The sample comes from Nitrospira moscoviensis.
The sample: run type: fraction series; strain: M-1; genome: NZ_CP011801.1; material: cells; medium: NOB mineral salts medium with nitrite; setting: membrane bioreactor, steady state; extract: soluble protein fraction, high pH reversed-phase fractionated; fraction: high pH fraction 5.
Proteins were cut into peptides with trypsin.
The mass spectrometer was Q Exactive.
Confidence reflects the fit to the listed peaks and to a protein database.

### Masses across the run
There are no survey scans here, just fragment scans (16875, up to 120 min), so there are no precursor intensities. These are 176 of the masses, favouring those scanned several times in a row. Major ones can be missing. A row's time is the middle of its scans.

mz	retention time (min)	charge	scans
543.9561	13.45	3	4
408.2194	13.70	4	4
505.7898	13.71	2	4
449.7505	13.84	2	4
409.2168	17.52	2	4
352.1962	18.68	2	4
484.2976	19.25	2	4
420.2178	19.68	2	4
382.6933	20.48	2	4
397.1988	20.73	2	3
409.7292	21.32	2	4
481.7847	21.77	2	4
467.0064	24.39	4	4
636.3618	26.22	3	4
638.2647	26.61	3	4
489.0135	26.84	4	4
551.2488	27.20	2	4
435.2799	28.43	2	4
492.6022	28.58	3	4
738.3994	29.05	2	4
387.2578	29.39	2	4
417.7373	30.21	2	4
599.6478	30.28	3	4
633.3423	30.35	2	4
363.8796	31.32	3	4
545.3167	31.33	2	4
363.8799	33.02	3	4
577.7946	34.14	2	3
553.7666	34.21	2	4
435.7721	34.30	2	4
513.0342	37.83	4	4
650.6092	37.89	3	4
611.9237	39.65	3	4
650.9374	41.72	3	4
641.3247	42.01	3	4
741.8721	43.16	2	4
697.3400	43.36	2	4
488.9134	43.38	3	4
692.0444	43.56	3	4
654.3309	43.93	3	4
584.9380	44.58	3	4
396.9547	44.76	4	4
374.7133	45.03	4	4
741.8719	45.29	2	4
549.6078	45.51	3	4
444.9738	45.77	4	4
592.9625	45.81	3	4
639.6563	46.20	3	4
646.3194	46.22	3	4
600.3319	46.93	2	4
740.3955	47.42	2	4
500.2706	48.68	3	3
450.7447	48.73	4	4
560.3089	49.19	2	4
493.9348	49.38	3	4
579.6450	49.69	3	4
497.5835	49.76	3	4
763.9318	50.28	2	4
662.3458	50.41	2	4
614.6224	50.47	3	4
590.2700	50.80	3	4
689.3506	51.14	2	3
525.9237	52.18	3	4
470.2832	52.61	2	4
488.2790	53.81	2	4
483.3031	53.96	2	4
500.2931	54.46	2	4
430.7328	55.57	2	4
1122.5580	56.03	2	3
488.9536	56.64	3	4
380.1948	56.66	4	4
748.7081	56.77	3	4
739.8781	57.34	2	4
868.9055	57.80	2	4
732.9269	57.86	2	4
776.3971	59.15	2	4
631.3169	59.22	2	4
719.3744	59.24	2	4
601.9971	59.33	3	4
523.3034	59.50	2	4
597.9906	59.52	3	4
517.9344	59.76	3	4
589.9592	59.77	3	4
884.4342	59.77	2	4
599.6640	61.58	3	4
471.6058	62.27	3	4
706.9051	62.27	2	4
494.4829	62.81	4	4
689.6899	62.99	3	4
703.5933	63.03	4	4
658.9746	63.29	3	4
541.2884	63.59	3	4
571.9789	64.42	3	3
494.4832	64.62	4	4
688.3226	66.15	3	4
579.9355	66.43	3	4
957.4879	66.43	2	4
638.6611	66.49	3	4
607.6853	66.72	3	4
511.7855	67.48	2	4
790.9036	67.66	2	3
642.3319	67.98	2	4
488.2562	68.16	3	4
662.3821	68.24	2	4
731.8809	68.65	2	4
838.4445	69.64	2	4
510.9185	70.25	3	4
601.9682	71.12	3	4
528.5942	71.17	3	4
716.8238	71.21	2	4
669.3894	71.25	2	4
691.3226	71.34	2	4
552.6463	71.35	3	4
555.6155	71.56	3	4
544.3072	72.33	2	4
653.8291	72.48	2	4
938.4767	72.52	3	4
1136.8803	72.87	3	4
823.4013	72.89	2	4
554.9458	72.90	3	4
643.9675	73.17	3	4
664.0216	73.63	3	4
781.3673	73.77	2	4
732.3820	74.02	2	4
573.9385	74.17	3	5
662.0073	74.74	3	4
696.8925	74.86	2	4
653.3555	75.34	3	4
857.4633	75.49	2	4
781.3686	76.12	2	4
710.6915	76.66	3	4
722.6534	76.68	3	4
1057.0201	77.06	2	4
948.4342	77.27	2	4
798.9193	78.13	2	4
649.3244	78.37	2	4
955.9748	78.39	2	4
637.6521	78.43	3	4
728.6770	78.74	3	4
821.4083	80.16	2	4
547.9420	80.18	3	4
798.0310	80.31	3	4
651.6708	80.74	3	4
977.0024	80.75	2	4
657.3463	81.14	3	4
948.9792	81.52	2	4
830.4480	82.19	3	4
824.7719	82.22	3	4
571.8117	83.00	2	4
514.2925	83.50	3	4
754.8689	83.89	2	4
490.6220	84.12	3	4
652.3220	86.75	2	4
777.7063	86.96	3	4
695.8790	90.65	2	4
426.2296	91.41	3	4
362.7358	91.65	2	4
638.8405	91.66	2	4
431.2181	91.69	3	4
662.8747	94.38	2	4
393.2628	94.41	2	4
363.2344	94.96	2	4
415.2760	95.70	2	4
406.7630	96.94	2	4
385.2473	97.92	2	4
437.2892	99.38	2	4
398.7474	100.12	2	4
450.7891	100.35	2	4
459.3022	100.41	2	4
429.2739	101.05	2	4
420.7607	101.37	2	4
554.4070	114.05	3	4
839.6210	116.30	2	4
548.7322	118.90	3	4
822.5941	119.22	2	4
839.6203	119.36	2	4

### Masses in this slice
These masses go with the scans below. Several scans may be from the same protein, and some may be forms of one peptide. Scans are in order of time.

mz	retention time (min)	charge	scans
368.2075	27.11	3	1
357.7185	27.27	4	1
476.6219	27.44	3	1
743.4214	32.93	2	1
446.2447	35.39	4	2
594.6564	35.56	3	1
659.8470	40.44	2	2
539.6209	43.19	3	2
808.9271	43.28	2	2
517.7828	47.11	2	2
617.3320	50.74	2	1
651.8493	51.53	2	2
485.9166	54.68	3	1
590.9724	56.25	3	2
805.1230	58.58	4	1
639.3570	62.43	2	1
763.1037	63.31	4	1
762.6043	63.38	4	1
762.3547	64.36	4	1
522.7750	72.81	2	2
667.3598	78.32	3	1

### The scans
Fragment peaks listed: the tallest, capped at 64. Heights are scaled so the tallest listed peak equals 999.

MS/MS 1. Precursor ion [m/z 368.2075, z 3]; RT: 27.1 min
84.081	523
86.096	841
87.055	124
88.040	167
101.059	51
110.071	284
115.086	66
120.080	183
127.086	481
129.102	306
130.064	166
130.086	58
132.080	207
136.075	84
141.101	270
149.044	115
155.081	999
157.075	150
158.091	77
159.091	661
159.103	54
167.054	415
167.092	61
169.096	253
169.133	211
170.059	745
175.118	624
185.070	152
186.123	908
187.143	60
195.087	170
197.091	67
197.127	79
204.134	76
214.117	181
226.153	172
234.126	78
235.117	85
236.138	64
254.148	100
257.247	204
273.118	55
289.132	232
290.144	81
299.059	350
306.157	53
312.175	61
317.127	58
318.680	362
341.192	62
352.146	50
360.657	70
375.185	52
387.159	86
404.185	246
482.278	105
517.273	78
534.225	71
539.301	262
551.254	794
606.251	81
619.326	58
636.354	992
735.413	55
Peptide call: NVGPVPGIGHR (99%)
From: ATP citrate lyase, alpha subunit (aclA, A0A0K2G940)
Peaks accounted for:
636.35 → y6
186.12 → a2
86.10 → immonium L/I
175.12 → y1
318.68 → y6++
110.07 → immonium H
539.30 → y5
214.12 → b2
87.06 → a1
482.28 → y4
254.15 → internal VGP
158.09 → y1-NH3
197.09 → b2-NH3
312.18 → y2
619.33 → y6-NH3
735.41 → y7

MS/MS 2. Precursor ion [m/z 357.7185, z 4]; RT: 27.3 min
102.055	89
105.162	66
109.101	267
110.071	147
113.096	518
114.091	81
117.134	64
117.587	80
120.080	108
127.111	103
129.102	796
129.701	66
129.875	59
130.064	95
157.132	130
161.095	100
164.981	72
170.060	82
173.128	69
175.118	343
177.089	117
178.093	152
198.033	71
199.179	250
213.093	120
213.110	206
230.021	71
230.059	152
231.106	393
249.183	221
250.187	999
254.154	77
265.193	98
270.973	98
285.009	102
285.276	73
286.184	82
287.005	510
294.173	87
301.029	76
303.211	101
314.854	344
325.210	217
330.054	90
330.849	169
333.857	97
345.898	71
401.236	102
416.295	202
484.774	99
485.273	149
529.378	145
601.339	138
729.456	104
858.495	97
Peptide call: LISKQEAEIIKR (99%)
From: ATP citrate lyase, alpha subunit (aclA, A0A0K2G940)
Peaks accounted for:
175.12 → y1
199.18 → a2
416.30 → y3
485.27 → y8-NH3++
529.38 → y4
601.34 → y10++
729.46 → y6
401.24 → y10+++
303.21 → y2
484.77 → y8-H2O++
265.19 → y4++
858.50 → y7
102.06 → immonium E
286.18 → y2-NH3

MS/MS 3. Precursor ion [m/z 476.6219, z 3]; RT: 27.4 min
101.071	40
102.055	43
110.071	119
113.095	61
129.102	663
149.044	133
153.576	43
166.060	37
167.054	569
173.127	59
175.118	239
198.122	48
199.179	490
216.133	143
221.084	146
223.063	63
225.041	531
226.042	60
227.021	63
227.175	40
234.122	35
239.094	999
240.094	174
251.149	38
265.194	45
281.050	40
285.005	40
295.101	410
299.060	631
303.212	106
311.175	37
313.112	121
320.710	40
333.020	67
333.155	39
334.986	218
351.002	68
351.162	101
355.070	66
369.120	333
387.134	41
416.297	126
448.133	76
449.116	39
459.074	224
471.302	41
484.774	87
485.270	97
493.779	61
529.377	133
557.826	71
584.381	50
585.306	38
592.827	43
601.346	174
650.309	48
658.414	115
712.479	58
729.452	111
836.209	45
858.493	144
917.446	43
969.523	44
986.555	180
The same neutral mass as scan 2, at another charge and at about the same time. Shared peaks include scan 2's y1, y2, y3, y4, y4++, y6, y7 and y10++.
Peptide call: LISKQEAEIIKR (99%)
From: ATP citrate lyase, alpha subunit (aclA, A0A0K2G940)
Peaks accounted for:
199.18 → a2
175.12 → y1
986.56 → y8
601.35 → y10++
858.49 → y7
529.38 → y4
416.30 → y3
658.41 → y5
729.45 → y6
303.21 → y2
485.27 → y8-NH3++
484.77 → y8-H2O++
557.83 → y9++
493.78 → y8++
265.19 → y4++
969.52 → y8-NH3
102.06 → immonium E
592.83 → y10-NH3++
101.07 → immonium Q
320.71 → y5-H2O++
227.18 → b2

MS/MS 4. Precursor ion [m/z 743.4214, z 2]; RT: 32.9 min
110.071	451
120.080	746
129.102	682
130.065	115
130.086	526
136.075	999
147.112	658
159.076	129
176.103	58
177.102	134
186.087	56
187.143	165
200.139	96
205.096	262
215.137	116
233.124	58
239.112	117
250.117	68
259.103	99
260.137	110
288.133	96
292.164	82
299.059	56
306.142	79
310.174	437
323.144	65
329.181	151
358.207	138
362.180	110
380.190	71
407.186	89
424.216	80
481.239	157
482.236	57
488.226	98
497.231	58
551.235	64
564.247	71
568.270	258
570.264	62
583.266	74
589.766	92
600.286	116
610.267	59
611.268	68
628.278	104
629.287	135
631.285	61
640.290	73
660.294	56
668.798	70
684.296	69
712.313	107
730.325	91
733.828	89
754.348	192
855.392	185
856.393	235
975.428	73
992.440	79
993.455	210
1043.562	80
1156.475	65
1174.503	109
Peptide call: none found

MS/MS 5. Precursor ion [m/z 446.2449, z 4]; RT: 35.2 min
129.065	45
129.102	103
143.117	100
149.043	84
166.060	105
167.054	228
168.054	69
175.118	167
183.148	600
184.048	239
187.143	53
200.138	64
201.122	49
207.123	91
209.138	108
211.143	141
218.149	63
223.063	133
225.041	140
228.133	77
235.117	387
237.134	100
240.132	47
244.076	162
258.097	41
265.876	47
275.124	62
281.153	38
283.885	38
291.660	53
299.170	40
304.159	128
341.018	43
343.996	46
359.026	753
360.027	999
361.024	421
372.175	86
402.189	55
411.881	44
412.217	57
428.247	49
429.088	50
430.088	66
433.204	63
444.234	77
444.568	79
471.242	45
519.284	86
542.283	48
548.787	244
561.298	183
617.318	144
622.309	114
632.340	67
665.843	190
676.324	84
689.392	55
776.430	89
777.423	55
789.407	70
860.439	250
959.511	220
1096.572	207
Peptide call: AGIPLPHHVALDKEER (99%)
From: Teneurin NHL domain-containing protein (NITMOv2_3618, A0A0K2GGC8)
Peaks accounted for:
860.44 → y7
548.79 → y9++
959.51 → y8
1096.57 → y9
665.84 → y11++
561.30 → y4
175.12 → y1
617.32 → y10++
304.16 → y2
372.18 → internal PHH
676.32 → y5
444.57 → y11+++ 13C
444.23 → y11+++
789.41 → y6
433.20 → y3
412.22 → y10+++ 13C
428.25 → internal ALDK
542.28 → internal PHHVA
129.07 → b2
471.24 → internal PHHV
411.88 → y10+++
281.15 → y4++

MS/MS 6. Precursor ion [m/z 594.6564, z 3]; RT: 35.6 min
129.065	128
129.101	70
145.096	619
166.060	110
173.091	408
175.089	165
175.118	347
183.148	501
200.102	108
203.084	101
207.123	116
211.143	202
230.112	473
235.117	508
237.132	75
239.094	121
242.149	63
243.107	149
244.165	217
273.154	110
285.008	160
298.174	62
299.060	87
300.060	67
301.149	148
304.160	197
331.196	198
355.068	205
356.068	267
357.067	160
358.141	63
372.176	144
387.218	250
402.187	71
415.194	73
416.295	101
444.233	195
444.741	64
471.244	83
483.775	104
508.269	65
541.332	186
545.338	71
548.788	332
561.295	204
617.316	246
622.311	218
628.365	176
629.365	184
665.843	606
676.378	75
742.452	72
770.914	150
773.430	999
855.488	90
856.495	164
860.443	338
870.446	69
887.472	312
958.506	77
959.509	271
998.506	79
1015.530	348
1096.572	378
The same neutral mass as scan 5, in a different charge state and at about the same time. Recurring here: that scan's y2, y4, y7, y8, y9, y9++, y10++ and y11++.
Peptide call: AGIPLPHHVALDKEER (99%)
From: Teneurin NHL domain-containing protein (NITMOv2_3618, A0A0K2GGC8)
Peaks accounted for:
665.84 → y11++
1096.57 → y9
175.12 → y1
860.44 → y7
548.79 → y9++
959.51 → y8
617.32 → y10++
561.30 → y4
304.16 → y2
770.91 → y13++
372.18 → internal PHH
129.07 → b2
471.24 → internal PHHV
415.19 → y3-H2O
242.15 → b3

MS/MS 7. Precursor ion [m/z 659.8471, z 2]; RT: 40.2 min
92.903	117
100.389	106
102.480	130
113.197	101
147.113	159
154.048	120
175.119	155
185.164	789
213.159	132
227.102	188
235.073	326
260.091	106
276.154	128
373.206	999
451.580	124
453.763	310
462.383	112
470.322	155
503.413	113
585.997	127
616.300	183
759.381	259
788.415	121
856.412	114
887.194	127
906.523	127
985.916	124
Peptide call: LVSM(+15.99)ITEGVPEK (90%)
From: ATP citrate lyase, alpha subunit (aclA, A0A0K2G940)
Peaks accounted for:
373.21 → y3
185.16 → a2
235.07 → internal SM(+15.99)
759.38 → y7
227.10 → internal PE
147.11 → y1
213.16 → b2
276.15 → y2

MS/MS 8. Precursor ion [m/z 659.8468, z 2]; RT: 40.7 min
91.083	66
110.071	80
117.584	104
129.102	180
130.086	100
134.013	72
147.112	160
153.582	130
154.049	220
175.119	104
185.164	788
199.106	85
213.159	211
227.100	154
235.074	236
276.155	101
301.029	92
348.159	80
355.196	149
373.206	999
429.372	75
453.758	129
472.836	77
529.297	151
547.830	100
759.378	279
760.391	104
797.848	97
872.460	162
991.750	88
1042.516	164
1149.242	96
The same precursor as scan 7 and at about the same time. The peaks in common include that scan's b2, y1, y2, y3 and y7.
Peptide call: LVSM(+15.99)ITEGVPEK (99%)
From: ATP citrate lyase, alpha subunit (aclA, A0A0K2G940)
Peaks accounted for:
373.21 → y3
185.16 → a2
759.38 → y7
235.07 → internal SM(+15.99)
213.16 → b2
129.10 → y1-H2O
872.46 → y8
147.11 → y1
227.10 → internal PE
529.30 → y5
355.20 → y3-H2O
276.16 → y2
130.09 → y1-NH3
199.11 → internal PE-CO
348.16 → internal SM(+15.99)I

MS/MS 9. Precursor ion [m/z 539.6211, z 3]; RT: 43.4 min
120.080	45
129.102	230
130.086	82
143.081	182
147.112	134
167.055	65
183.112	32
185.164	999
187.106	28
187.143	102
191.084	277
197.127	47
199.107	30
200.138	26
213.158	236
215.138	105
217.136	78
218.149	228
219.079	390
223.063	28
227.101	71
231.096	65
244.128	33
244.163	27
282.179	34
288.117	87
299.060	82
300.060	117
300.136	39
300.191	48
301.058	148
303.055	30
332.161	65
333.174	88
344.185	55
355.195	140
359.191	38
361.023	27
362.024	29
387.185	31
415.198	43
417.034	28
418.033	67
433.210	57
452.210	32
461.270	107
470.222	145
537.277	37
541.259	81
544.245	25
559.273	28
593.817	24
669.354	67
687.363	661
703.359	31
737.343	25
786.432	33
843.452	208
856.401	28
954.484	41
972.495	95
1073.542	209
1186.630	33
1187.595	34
Peptide call: LVSMITEGVPEKDAK (99%)
From: ATP citrate lyase, alpha subunit (aclA, A0A0K2G940)
Peaks accounted for:
185.16 → a2
687.36 → y6
219.08 → internal SM
191.08 → internal SM-CO
213.16 → b2
129.10 → y1-H2O
218.15 → y2
1073.54 → y10
843.45 → y8
470.22 → internal PEKD
355.20 → internal PEK
147.11 → y1
461.27 → y4
215.14 → internal IT
187.14 → internal IT-CO
972.50 → y9
333.17 → y3
288.12 → internal TEG
130.09 → y1-NH3
541.26 → internal PEKDA
227.10 → internal PE
669.35 → y6-H2O
332.16 → internal SMI
231.10 → internal TE
433.21 → internal SMIT
344.19 → y6++
300.19 → b3
197.13 → internal VP
954.48 → y9-H2O
537.28 → y10++
282.18 → b3-H2O
244.13 → internal KD
786.43 → y7
1186.63 → y11
387.19 → internal TEGV
199.11 → internal PE-CO
187.11 → internal VS
200.14 → y2-H2O
593.82 → y11++

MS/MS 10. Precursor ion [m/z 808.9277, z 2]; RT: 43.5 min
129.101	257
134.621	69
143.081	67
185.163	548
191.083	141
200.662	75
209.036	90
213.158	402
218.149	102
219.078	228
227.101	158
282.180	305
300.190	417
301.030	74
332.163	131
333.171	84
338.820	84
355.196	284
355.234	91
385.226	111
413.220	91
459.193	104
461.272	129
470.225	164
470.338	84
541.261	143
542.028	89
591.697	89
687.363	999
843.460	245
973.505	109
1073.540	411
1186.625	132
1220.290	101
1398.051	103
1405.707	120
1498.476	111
Same neutral mass as scan 9, at another charge and at about the same time. Shared peaks include that scan's b3, y2, y3, y4, y6, y8, y10 and y11.
Peptide call: LVSMITEGVPEKDAK (99%)
From: ATP citrate lyase, alpha subunit (aclA, A0A0K2G940)
Peaks accounted for:
687.36 → y6
185.16 → a2
300.19 → b3
1073.54 → y10
213.16 → b2
282.18 → b3-H2O
355.20 → internal PEK
129.10 → y1-H2O
843.46 → y8
219.08 → internal SM
470.23 → internal PEKD
227.10 → internal PE
541.26 → internal PEKDA
191.08 → internal SM-CO
1186.63 → y11
332.16 → internal SMI
461.27 → y4
218.15 → y2
413.22 → b4-H2O
333.17 → y3

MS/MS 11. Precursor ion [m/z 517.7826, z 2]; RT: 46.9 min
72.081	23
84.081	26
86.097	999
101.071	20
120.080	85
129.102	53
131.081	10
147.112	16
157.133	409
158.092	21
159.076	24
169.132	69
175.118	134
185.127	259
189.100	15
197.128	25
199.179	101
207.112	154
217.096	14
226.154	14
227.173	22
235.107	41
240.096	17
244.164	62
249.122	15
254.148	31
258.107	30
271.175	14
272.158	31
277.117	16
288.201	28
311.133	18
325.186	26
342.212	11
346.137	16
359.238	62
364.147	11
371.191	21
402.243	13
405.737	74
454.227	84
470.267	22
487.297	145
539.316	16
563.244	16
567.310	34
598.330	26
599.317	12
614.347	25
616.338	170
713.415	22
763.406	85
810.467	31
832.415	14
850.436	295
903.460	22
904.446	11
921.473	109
Peptide call: LASFEQALR (99%)
From: Pyruvoyl-dependent arginine decarboxylase AaxB (pdaD, A0A0K2GIA2)
Peaks accounted for:
86.10 → immonium L/I
157.13 → a2
850.44 → y7
185.13 → b2
616.34 → y5
207.11 → internal SF-CO
487.30 → y4
175.12 → y1
921.47 → y8
763.41 → y6
120.08 → immonium F
244.16 → a3
359.24 → y3
235.11 → internal SF
254.15 → b3-H2O
272.16 → b3
258.11 → internal EQ
288.20 → y2
598.33 → y5-H2O
159.08 → internal AS
470.27 → y4-NH3
903.46 → y8-H2O
158.09 → y1-NH3
101.07 → immonium Q
240.10 → internal EQ-H2O
346.14 → internal SFE-H2O
277.12 → internal FE
249.12 → internal FE-CO
271.18 → y2-NH3
217.10 → internal SF-H2O
599.32 → y5-NH3
904.45 → y8-NH3
364.15 → internal SFE
342.21 → y3-NH3
131.08 → internal AS-CO

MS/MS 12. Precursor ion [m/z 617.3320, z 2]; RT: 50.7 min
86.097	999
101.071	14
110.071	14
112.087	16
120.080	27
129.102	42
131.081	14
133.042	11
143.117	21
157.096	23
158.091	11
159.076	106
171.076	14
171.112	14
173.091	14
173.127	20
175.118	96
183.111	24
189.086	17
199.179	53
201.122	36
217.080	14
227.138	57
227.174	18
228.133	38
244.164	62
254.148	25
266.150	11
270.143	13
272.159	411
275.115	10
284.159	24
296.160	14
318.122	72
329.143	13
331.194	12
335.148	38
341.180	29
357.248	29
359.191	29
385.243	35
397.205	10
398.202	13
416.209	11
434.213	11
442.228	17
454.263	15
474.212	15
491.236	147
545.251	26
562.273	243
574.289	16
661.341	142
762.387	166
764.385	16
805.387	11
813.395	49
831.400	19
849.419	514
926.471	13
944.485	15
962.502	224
Peptide call: TGIISTVAGVC(+57.02)R (99%)
From: Teneurin NHL domain-containing protein (NITMOv2_3618, A0A0K2GGC8)
Peaks accounted for:
86.10 → immonium L/I
849.42 → y8
272.16 → b3
562.27 → y5
962.50 → y9
762.39 → y7
491.24 → y4
661.34 → y6
159.08 → b2
175.12 → y1
318.12 → y2-NH3
244.16 → a3
199.18 → internal II-CO
129.10 → internal GV-CO
335.15 → y2
228.13 → internal VAG
201.12 → internal IS
385.24 → b4
359.19 → internal STVA
357.25 → a4
545.25 → y5-NH3
254.15 → b3-H2O
183.11 → internal IS-H2O
157.10 → internal GV
143.12 → internal GI-CO
173.13 → internal IS-CO
227.17 → internal II
189.09 → internal ST
112.09 → immonium R-NH3
944.49 → y9-H2O
454.26 → b5-H2O
474.21 → y4-NH3
171.11 → internal GI
131.08 → a2
171.08 → internal ST-H2O
416.21 → y8-H2O++
158.09 → y1-NH3
133.04 → immonium C(cam)
434.21 → y3

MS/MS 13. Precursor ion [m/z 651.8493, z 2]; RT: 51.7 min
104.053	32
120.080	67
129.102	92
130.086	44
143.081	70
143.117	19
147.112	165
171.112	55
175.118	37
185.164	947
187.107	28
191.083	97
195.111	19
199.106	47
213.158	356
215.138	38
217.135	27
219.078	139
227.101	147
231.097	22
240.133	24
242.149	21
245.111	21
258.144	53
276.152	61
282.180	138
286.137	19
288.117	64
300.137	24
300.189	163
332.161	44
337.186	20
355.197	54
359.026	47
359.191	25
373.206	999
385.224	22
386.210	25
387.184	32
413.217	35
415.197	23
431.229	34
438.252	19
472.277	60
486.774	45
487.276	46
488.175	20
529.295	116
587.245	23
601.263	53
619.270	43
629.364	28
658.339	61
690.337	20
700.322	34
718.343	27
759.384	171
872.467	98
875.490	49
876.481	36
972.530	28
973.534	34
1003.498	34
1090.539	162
Compared with scan 8, the neutral mass is about 16.00 Da lighter. The peaks in common include that scan's b2, y1, y2, y3, y5, y7 and y8.
Peptide call: LVSMITEGVPEK (99%)
From: ATP citrate lyase, alpha subunit (aclA, A0A0K2G940)
Peaks accounted for:
373.21 → y3
185.16 → a2
213.16 → b2
759.38 → y7
147.11 → y1
300.19 → b3
1090.54 → y10
227.10 → internal PE
219.08 → internal SM
282.18 → b3-H2O
529.30 → y5
872.47 → y8
191.08 → internal SM-CO
129.10 → y1-H2O
288.12 → internal TEG
658.34 → y6
276.15 → y2
472.28 → y4
355.20 → y3-H2O
258.14 → y2-H2O
199.11 → internal PE-CO
130.09 → y1-NH3
332.16 → internal SMI
215.14 → internal IT
413.22 → b4-H2O
431.23 → b4
1003.50 → y9
104.05 → immonium M
387.18 → internal TEGV
187.11 → internal VS
231.10 → internal TE
286.14 → internal EGV

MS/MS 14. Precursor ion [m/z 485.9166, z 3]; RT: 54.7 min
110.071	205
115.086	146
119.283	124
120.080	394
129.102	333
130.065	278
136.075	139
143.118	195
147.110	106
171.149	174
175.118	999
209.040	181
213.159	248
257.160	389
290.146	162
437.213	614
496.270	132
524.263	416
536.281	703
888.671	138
Peptide call: AMLHAPEAVVFDR (90%)
From: Teneurin NHL domain-containing protein (NITMOv2_3618, A0A0K2GGC8)
Peaks accounted for:
175.12 → y1
536.28 → y4
437.21 → y3
524.26 → b5
120.08 → immonium F
110.07 → immonium H
290.15 → y2
496.27 → a5

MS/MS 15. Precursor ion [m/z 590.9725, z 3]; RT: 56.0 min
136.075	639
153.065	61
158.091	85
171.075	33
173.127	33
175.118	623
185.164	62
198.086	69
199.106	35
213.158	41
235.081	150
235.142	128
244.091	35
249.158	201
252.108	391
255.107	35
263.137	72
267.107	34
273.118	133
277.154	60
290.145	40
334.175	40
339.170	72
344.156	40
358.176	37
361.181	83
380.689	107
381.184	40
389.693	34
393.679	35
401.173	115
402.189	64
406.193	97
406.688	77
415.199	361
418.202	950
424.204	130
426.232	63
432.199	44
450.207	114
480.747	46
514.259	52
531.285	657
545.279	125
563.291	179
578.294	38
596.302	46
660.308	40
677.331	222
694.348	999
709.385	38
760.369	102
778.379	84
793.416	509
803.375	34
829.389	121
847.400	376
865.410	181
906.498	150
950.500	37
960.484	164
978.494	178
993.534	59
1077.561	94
Peptide call: NHPTINTSLVYIGADR (99%)
From: ATP citrate lyase, alpha subunit (aclA, A0A0K2G940)
Peaks accounted for:
694.35 → y6
418.20 → y4
531.29 → y5
136.08 → immonium Y
175.12 → y1
793.42 → y7
252.11 → b2
847.40 → b8-H2O
677.33 → b6
249.16 → internal YI-CO
865.41 → b8
563.29 → b5
978.49 → b9
960.48 → b9-H2O
906.50 → y8
235.08 → b2-NH3
273.12 → y2-NH3
424.20 → b8-H2O++
235.14 → internal VY-CO
545.28 → b5-H2O
401.17 → y4-NH3
450.21 → b4
380.69 → b7-H2O++
760.37 → b7-H2O
1077.56 → b10
158.09 → y1-NH3
778.38 → b7
361.18 → y3
339.17 → b6++
263.14 → internal VY
426.23 → internal PTIN
185.16 → internal LV-CO
277.15 → internal YI
993.53 → y9
514.26 → y5-NH3
480.75 → b9-H2O++
596.30 → y11-NH3++
432.20 → b4-H2O
213.16 → internal LV
290.15 → y2
334.18 → internal YIG
381.18 → b7-NH3++
344.16 → y3-NH3
660.31 → b6-NH3
950.50 → a9
244.09 → internal GAD
199.11 → internal PT
389.69 → b7++

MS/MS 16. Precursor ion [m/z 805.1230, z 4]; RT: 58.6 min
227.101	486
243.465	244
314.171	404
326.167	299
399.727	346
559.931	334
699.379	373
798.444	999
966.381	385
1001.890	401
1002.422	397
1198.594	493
Peptide call: RVDAVTGVITTVAGNGDSGYEDKNM(+15.99)GGC(+57.02)GAAR isolated at M+3 (55%)
From: Teneurin NHL domain-containing protein (NITMOv2_3618, A0A0K2GGC8), if the peptide is right
Peaks accounted for:
798.44 → b8
1001.89 → y20++
966.38 → y19++
699.38 → b7
399.73 → b8++

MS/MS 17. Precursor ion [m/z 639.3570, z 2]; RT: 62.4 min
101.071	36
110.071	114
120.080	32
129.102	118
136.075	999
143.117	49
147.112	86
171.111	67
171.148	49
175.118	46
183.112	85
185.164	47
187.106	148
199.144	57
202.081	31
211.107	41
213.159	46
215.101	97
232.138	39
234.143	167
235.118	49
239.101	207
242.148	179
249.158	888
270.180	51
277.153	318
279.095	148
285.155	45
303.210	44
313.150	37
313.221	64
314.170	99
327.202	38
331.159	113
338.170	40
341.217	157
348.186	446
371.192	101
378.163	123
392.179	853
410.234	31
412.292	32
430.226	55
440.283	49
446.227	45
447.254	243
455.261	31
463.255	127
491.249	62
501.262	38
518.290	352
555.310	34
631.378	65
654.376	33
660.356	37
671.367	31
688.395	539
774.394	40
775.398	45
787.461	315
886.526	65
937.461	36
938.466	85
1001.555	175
Peptide call: LYDVVGIAVNSK (99%)
From: Teneurin NHL domain-containing protein (NITMOv2_3618, A0A0K2GGC8)
Peaks accounted for:
136.08 → immonium Y
249.16 → a2
392.18 → b3
688.40 → y7
348.19 → y3
518.29 → y5
277.15 → b2
787.46 → y8
447.25 → y4
242.15 → internal GIA
1001.56 → y10
234.14 → y2
341.22 → internal VGIA
187.11 → internal DV-CO
279.10 → internal YD
463.26 → a4
378.16 → internal YDV
129.10 → y1-H2O
331.16 → y3-NH3
371.19 → internal DVVG
314.17 → internal DVV
215.10 → internal DV
147.11 → y1
171.11 → internal GI
631.38 → y6
886.53 → y9
491.25 → b4
199.14 → internal VV
430.23 → y4-NH3
270.18 → internal VGI
171.15 → internal VV-CO
143.12 → internal GI-CO
285.16 → internal AVN
501.26 → y5-NH3
671.37 → y7-NH3
202.08 → internal NS

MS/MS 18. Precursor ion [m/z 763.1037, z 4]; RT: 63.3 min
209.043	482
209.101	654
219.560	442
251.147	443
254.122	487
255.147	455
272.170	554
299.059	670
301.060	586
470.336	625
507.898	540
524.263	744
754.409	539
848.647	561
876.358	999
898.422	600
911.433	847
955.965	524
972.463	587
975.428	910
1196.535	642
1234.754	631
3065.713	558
Peptide call: AMLHAPEAVVFDREDNLYVSDTM(+15.99)NHR isolated at M+3 (40%); AMLHAPEAVVFDREDN(+0.98)LYVSDTM(+15.99)NHR isolated at M+2 (20%)
Either deamidation, or the instrument picked a heavier isotope.
From: Teneurin NHL domain-containing protein (NITMOv2_3618, A0A0K2GGC8), if the peptide is right
Peaks accounted for, taking the likeliest candidate:
876.36 → y7
975.43 → y8
911.43 → y8-CH4SO
524.26 → b5
898.42 → b16++

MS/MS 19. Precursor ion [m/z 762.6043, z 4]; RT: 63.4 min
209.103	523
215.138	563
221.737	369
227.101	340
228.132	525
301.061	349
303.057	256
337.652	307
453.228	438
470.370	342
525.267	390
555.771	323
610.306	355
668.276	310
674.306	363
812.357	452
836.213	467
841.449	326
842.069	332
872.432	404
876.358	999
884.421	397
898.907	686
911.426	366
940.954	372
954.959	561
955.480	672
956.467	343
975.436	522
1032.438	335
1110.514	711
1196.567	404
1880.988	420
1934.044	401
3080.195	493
Peptide call: AMLHAPEAVVFDREDNLYVSDTM(+15.99)NHR isolated at M+1 (55%)
From: Teneurin NHL domain-containing protein (NITMOv2_3618, A0A0K2GGC8), if the peptide is right
Peaks accounted for:
876.36 → y7
954.96 → b17++
975.44 → y8
812.36 → y7-CH4SO
453.23 → b4
911.43 → y8-CH4SO
674.31 → y5
610.31 → y5-CH4SO
337.65 → y5++

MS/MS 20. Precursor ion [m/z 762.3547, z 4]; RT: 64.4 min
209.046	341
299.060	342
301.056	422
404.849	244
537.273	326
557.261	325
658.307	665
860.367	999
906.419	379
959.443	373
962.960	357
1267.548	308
Peptide call: AM(+15.99)LHAPEAVVFDREDNLYVSDTMNHR (60%)
From: Teneurin NHL domain-containing protein (NITMOv2_3618, A0A0K2GGC8), if the peptide is right
Peaks accounted for:
860.37 → y7
658.31 → y5
906.42 → b16++
959.44 → y8
962.96 → b17++
557.26 → y4

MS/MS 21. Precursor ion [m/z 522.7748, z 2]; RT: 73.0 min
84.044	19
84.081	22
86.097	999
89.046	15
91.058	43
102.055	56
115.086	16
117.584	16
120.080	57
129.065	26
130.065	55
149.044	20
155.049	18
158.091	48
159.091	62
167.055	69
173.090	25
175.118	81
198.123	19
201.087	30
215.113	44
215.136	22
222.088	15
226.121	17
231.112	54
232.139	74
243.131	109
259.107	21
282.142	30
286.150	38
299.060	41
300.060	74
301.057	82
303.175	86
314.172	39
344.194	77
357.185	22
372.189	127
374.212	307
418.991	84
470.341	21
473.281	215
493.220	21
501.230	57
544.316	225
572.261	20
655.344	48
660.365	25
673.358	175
Peptide call: (-17.03)-QFIEAVAAGR (99%)
From: Putative Peptidase S49, signal peptide peptidase SppA (NITMOv2_0360, A0A0K2G741)
Peaks accounted for:
86.10 → immonium L/I
374.21 → y4
544.32 → y6
473.28 → y5
673.36 → y7
372.19 → b3
243.13 → internal IE
303.18 → y3
175.12 → y1
344.19 → a3
232.14 → y2
120.08 → immonium F
501.23 → b4
102.06 → immonium E
231.11 → a2
158.09 → y1-NH3
655.34 → y7-H2O
215.11 → y2-NH3
286.15 → y3-NH3
201.09 → internal EA
129.07 → internal AG
173.09 → internal EA-CO
215.14 → internal IE-CO
357.19 → y4-NH3
259.11 → b2
84.04 → a1

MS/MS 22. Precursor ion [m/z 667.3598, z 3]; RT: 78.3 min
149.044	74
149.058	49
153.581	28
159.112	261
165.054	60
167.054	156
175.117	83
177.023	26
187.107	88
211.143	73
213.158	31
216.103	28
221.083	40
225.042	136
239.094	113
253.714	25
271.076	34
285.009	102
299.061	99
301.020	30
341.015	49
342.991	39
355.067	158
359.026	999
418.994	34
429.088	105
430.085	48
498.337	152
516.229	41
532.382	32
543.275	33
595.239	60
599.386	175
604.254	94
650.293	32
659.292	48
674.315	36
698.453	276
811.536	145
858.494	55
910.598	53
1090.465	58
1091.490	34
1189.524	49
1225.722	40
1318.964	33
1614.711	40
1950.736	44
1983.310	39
Peptide call: SVEEAMKADEVIVTPLIR (99%)
From: ATP citrate lyase, alpha subunit (aclA, A0A0K2G940)
Peaks accounted for:
698.45 → y6
159.11 → a2
599.39 → y5
498.34 → y4
811.54 → y7
187.11 → b2
175.12 → y1
1090.47 → b10
910.60 → y8
1189.52 → b11
516.23 → b5
1225.72 → y11

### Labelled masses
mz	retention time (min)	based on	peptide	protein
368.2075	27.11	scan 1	NVGPVPGIGHR	aclA
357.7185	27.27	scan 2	LISKQEAEIIKR	aclA
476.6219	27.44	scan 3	LISKQEAEIIKR	aclA
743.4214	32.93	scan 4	unknown	-
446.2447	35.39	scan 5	AGIPLPHHVALDKEER	Teneurin NHL domain-containing protein (A0A0K2GGC8)
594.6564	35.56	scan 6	AGIPLPHHVALDKEER	Teneurin NHL domain-containing protein (A0A0K2GGC8)
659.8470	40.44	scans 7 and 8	LVSM(+15.99)ITEGVPEK	aclA
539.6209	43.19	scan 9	LVSMITEGVPEKDAK	aclA
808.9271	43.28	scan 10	LVSMITEGVPEKDAK	aclA
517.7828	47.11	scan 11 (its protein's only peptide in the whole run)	LASFEQALR	pdaD (rests on one peptide)
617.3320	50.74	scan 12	TGIISTVAGVC(+57.02)R	Teneurin NHL domain-containing protein (A0A0K2GGC8)
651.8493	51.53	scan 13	LVSMITEGVPEK	aclA
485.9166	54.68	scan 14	AMLHAPEAVVFDR	Teneurin NHL domain-containing protein (A0A0K2GGC8)
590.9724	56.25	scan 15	NHPTINTSLVYIGADR	aclA
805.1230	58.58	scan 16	RVDAVTGVITTVAGNGDSGYEDKNM(+15.99)GGC(+57.02)GAAR isolated at M+3 (uncertain)	Teneurin NHL domain-containing protein (A0A0K2GGC8), if the peptide is right
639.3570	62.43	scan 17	LYDVVGIAVNSK	Teneurin NHL domain-containing protein (A0A0K2GGC8)
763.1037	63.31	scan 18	AMLHAPEAVVFDREDNLYVSDTM(+15.99)NHR isolated at M+3 (only a guess)	Teneurin NHL domain-containing protein (A0A0K2GGC8), if the peptide is right
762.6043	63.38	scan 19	AMLHAPEAVVFDREDNLYVSDTM(+15.99)NHR isolated at M+1 (uncertain)	Teneurin NHL domain-containing protein (A0A0K2GGC8), if the peptide is right
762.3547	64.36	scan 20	AM(+15.99)LHAPEAVVFDREDNLYVSDTMNHR (uncertain)	Teneurin NHL domain-containing protein (A0A0K2GGC8), if the peptide is right
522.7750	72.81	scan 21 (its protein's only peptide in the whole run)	(-17.03)-QFIEAVAAGR	Putative Peptidase S49, signal peptide peptidase SppA (A0A0K2G741) (rests on one peptide)
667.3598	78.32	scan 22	SVEEAMKADEVIVTPLIR	aclA

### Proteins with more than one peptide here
- Scans 1, 2, 3, 7, 8, 9, 10, 13, 15 and 22: 6 peptides of ATP citrate lyase, alpha subunit (aclA, A0A0K2G940). These scans cover residues 75-90, 106-120, 339-356, 396-407 and 481-491 of its 606 residues.
- Scans 5, 6, 12, 14 and 17: 4 peptides of Teneurin NHL domain-containing protein (NITMOv2_3618, A0A0K2GGC8). These scans cover residues 33-48, 250-261, 281-292 and 305-317 of its 417 residues. Scans 16, 18, 19 and 20 may belong here too.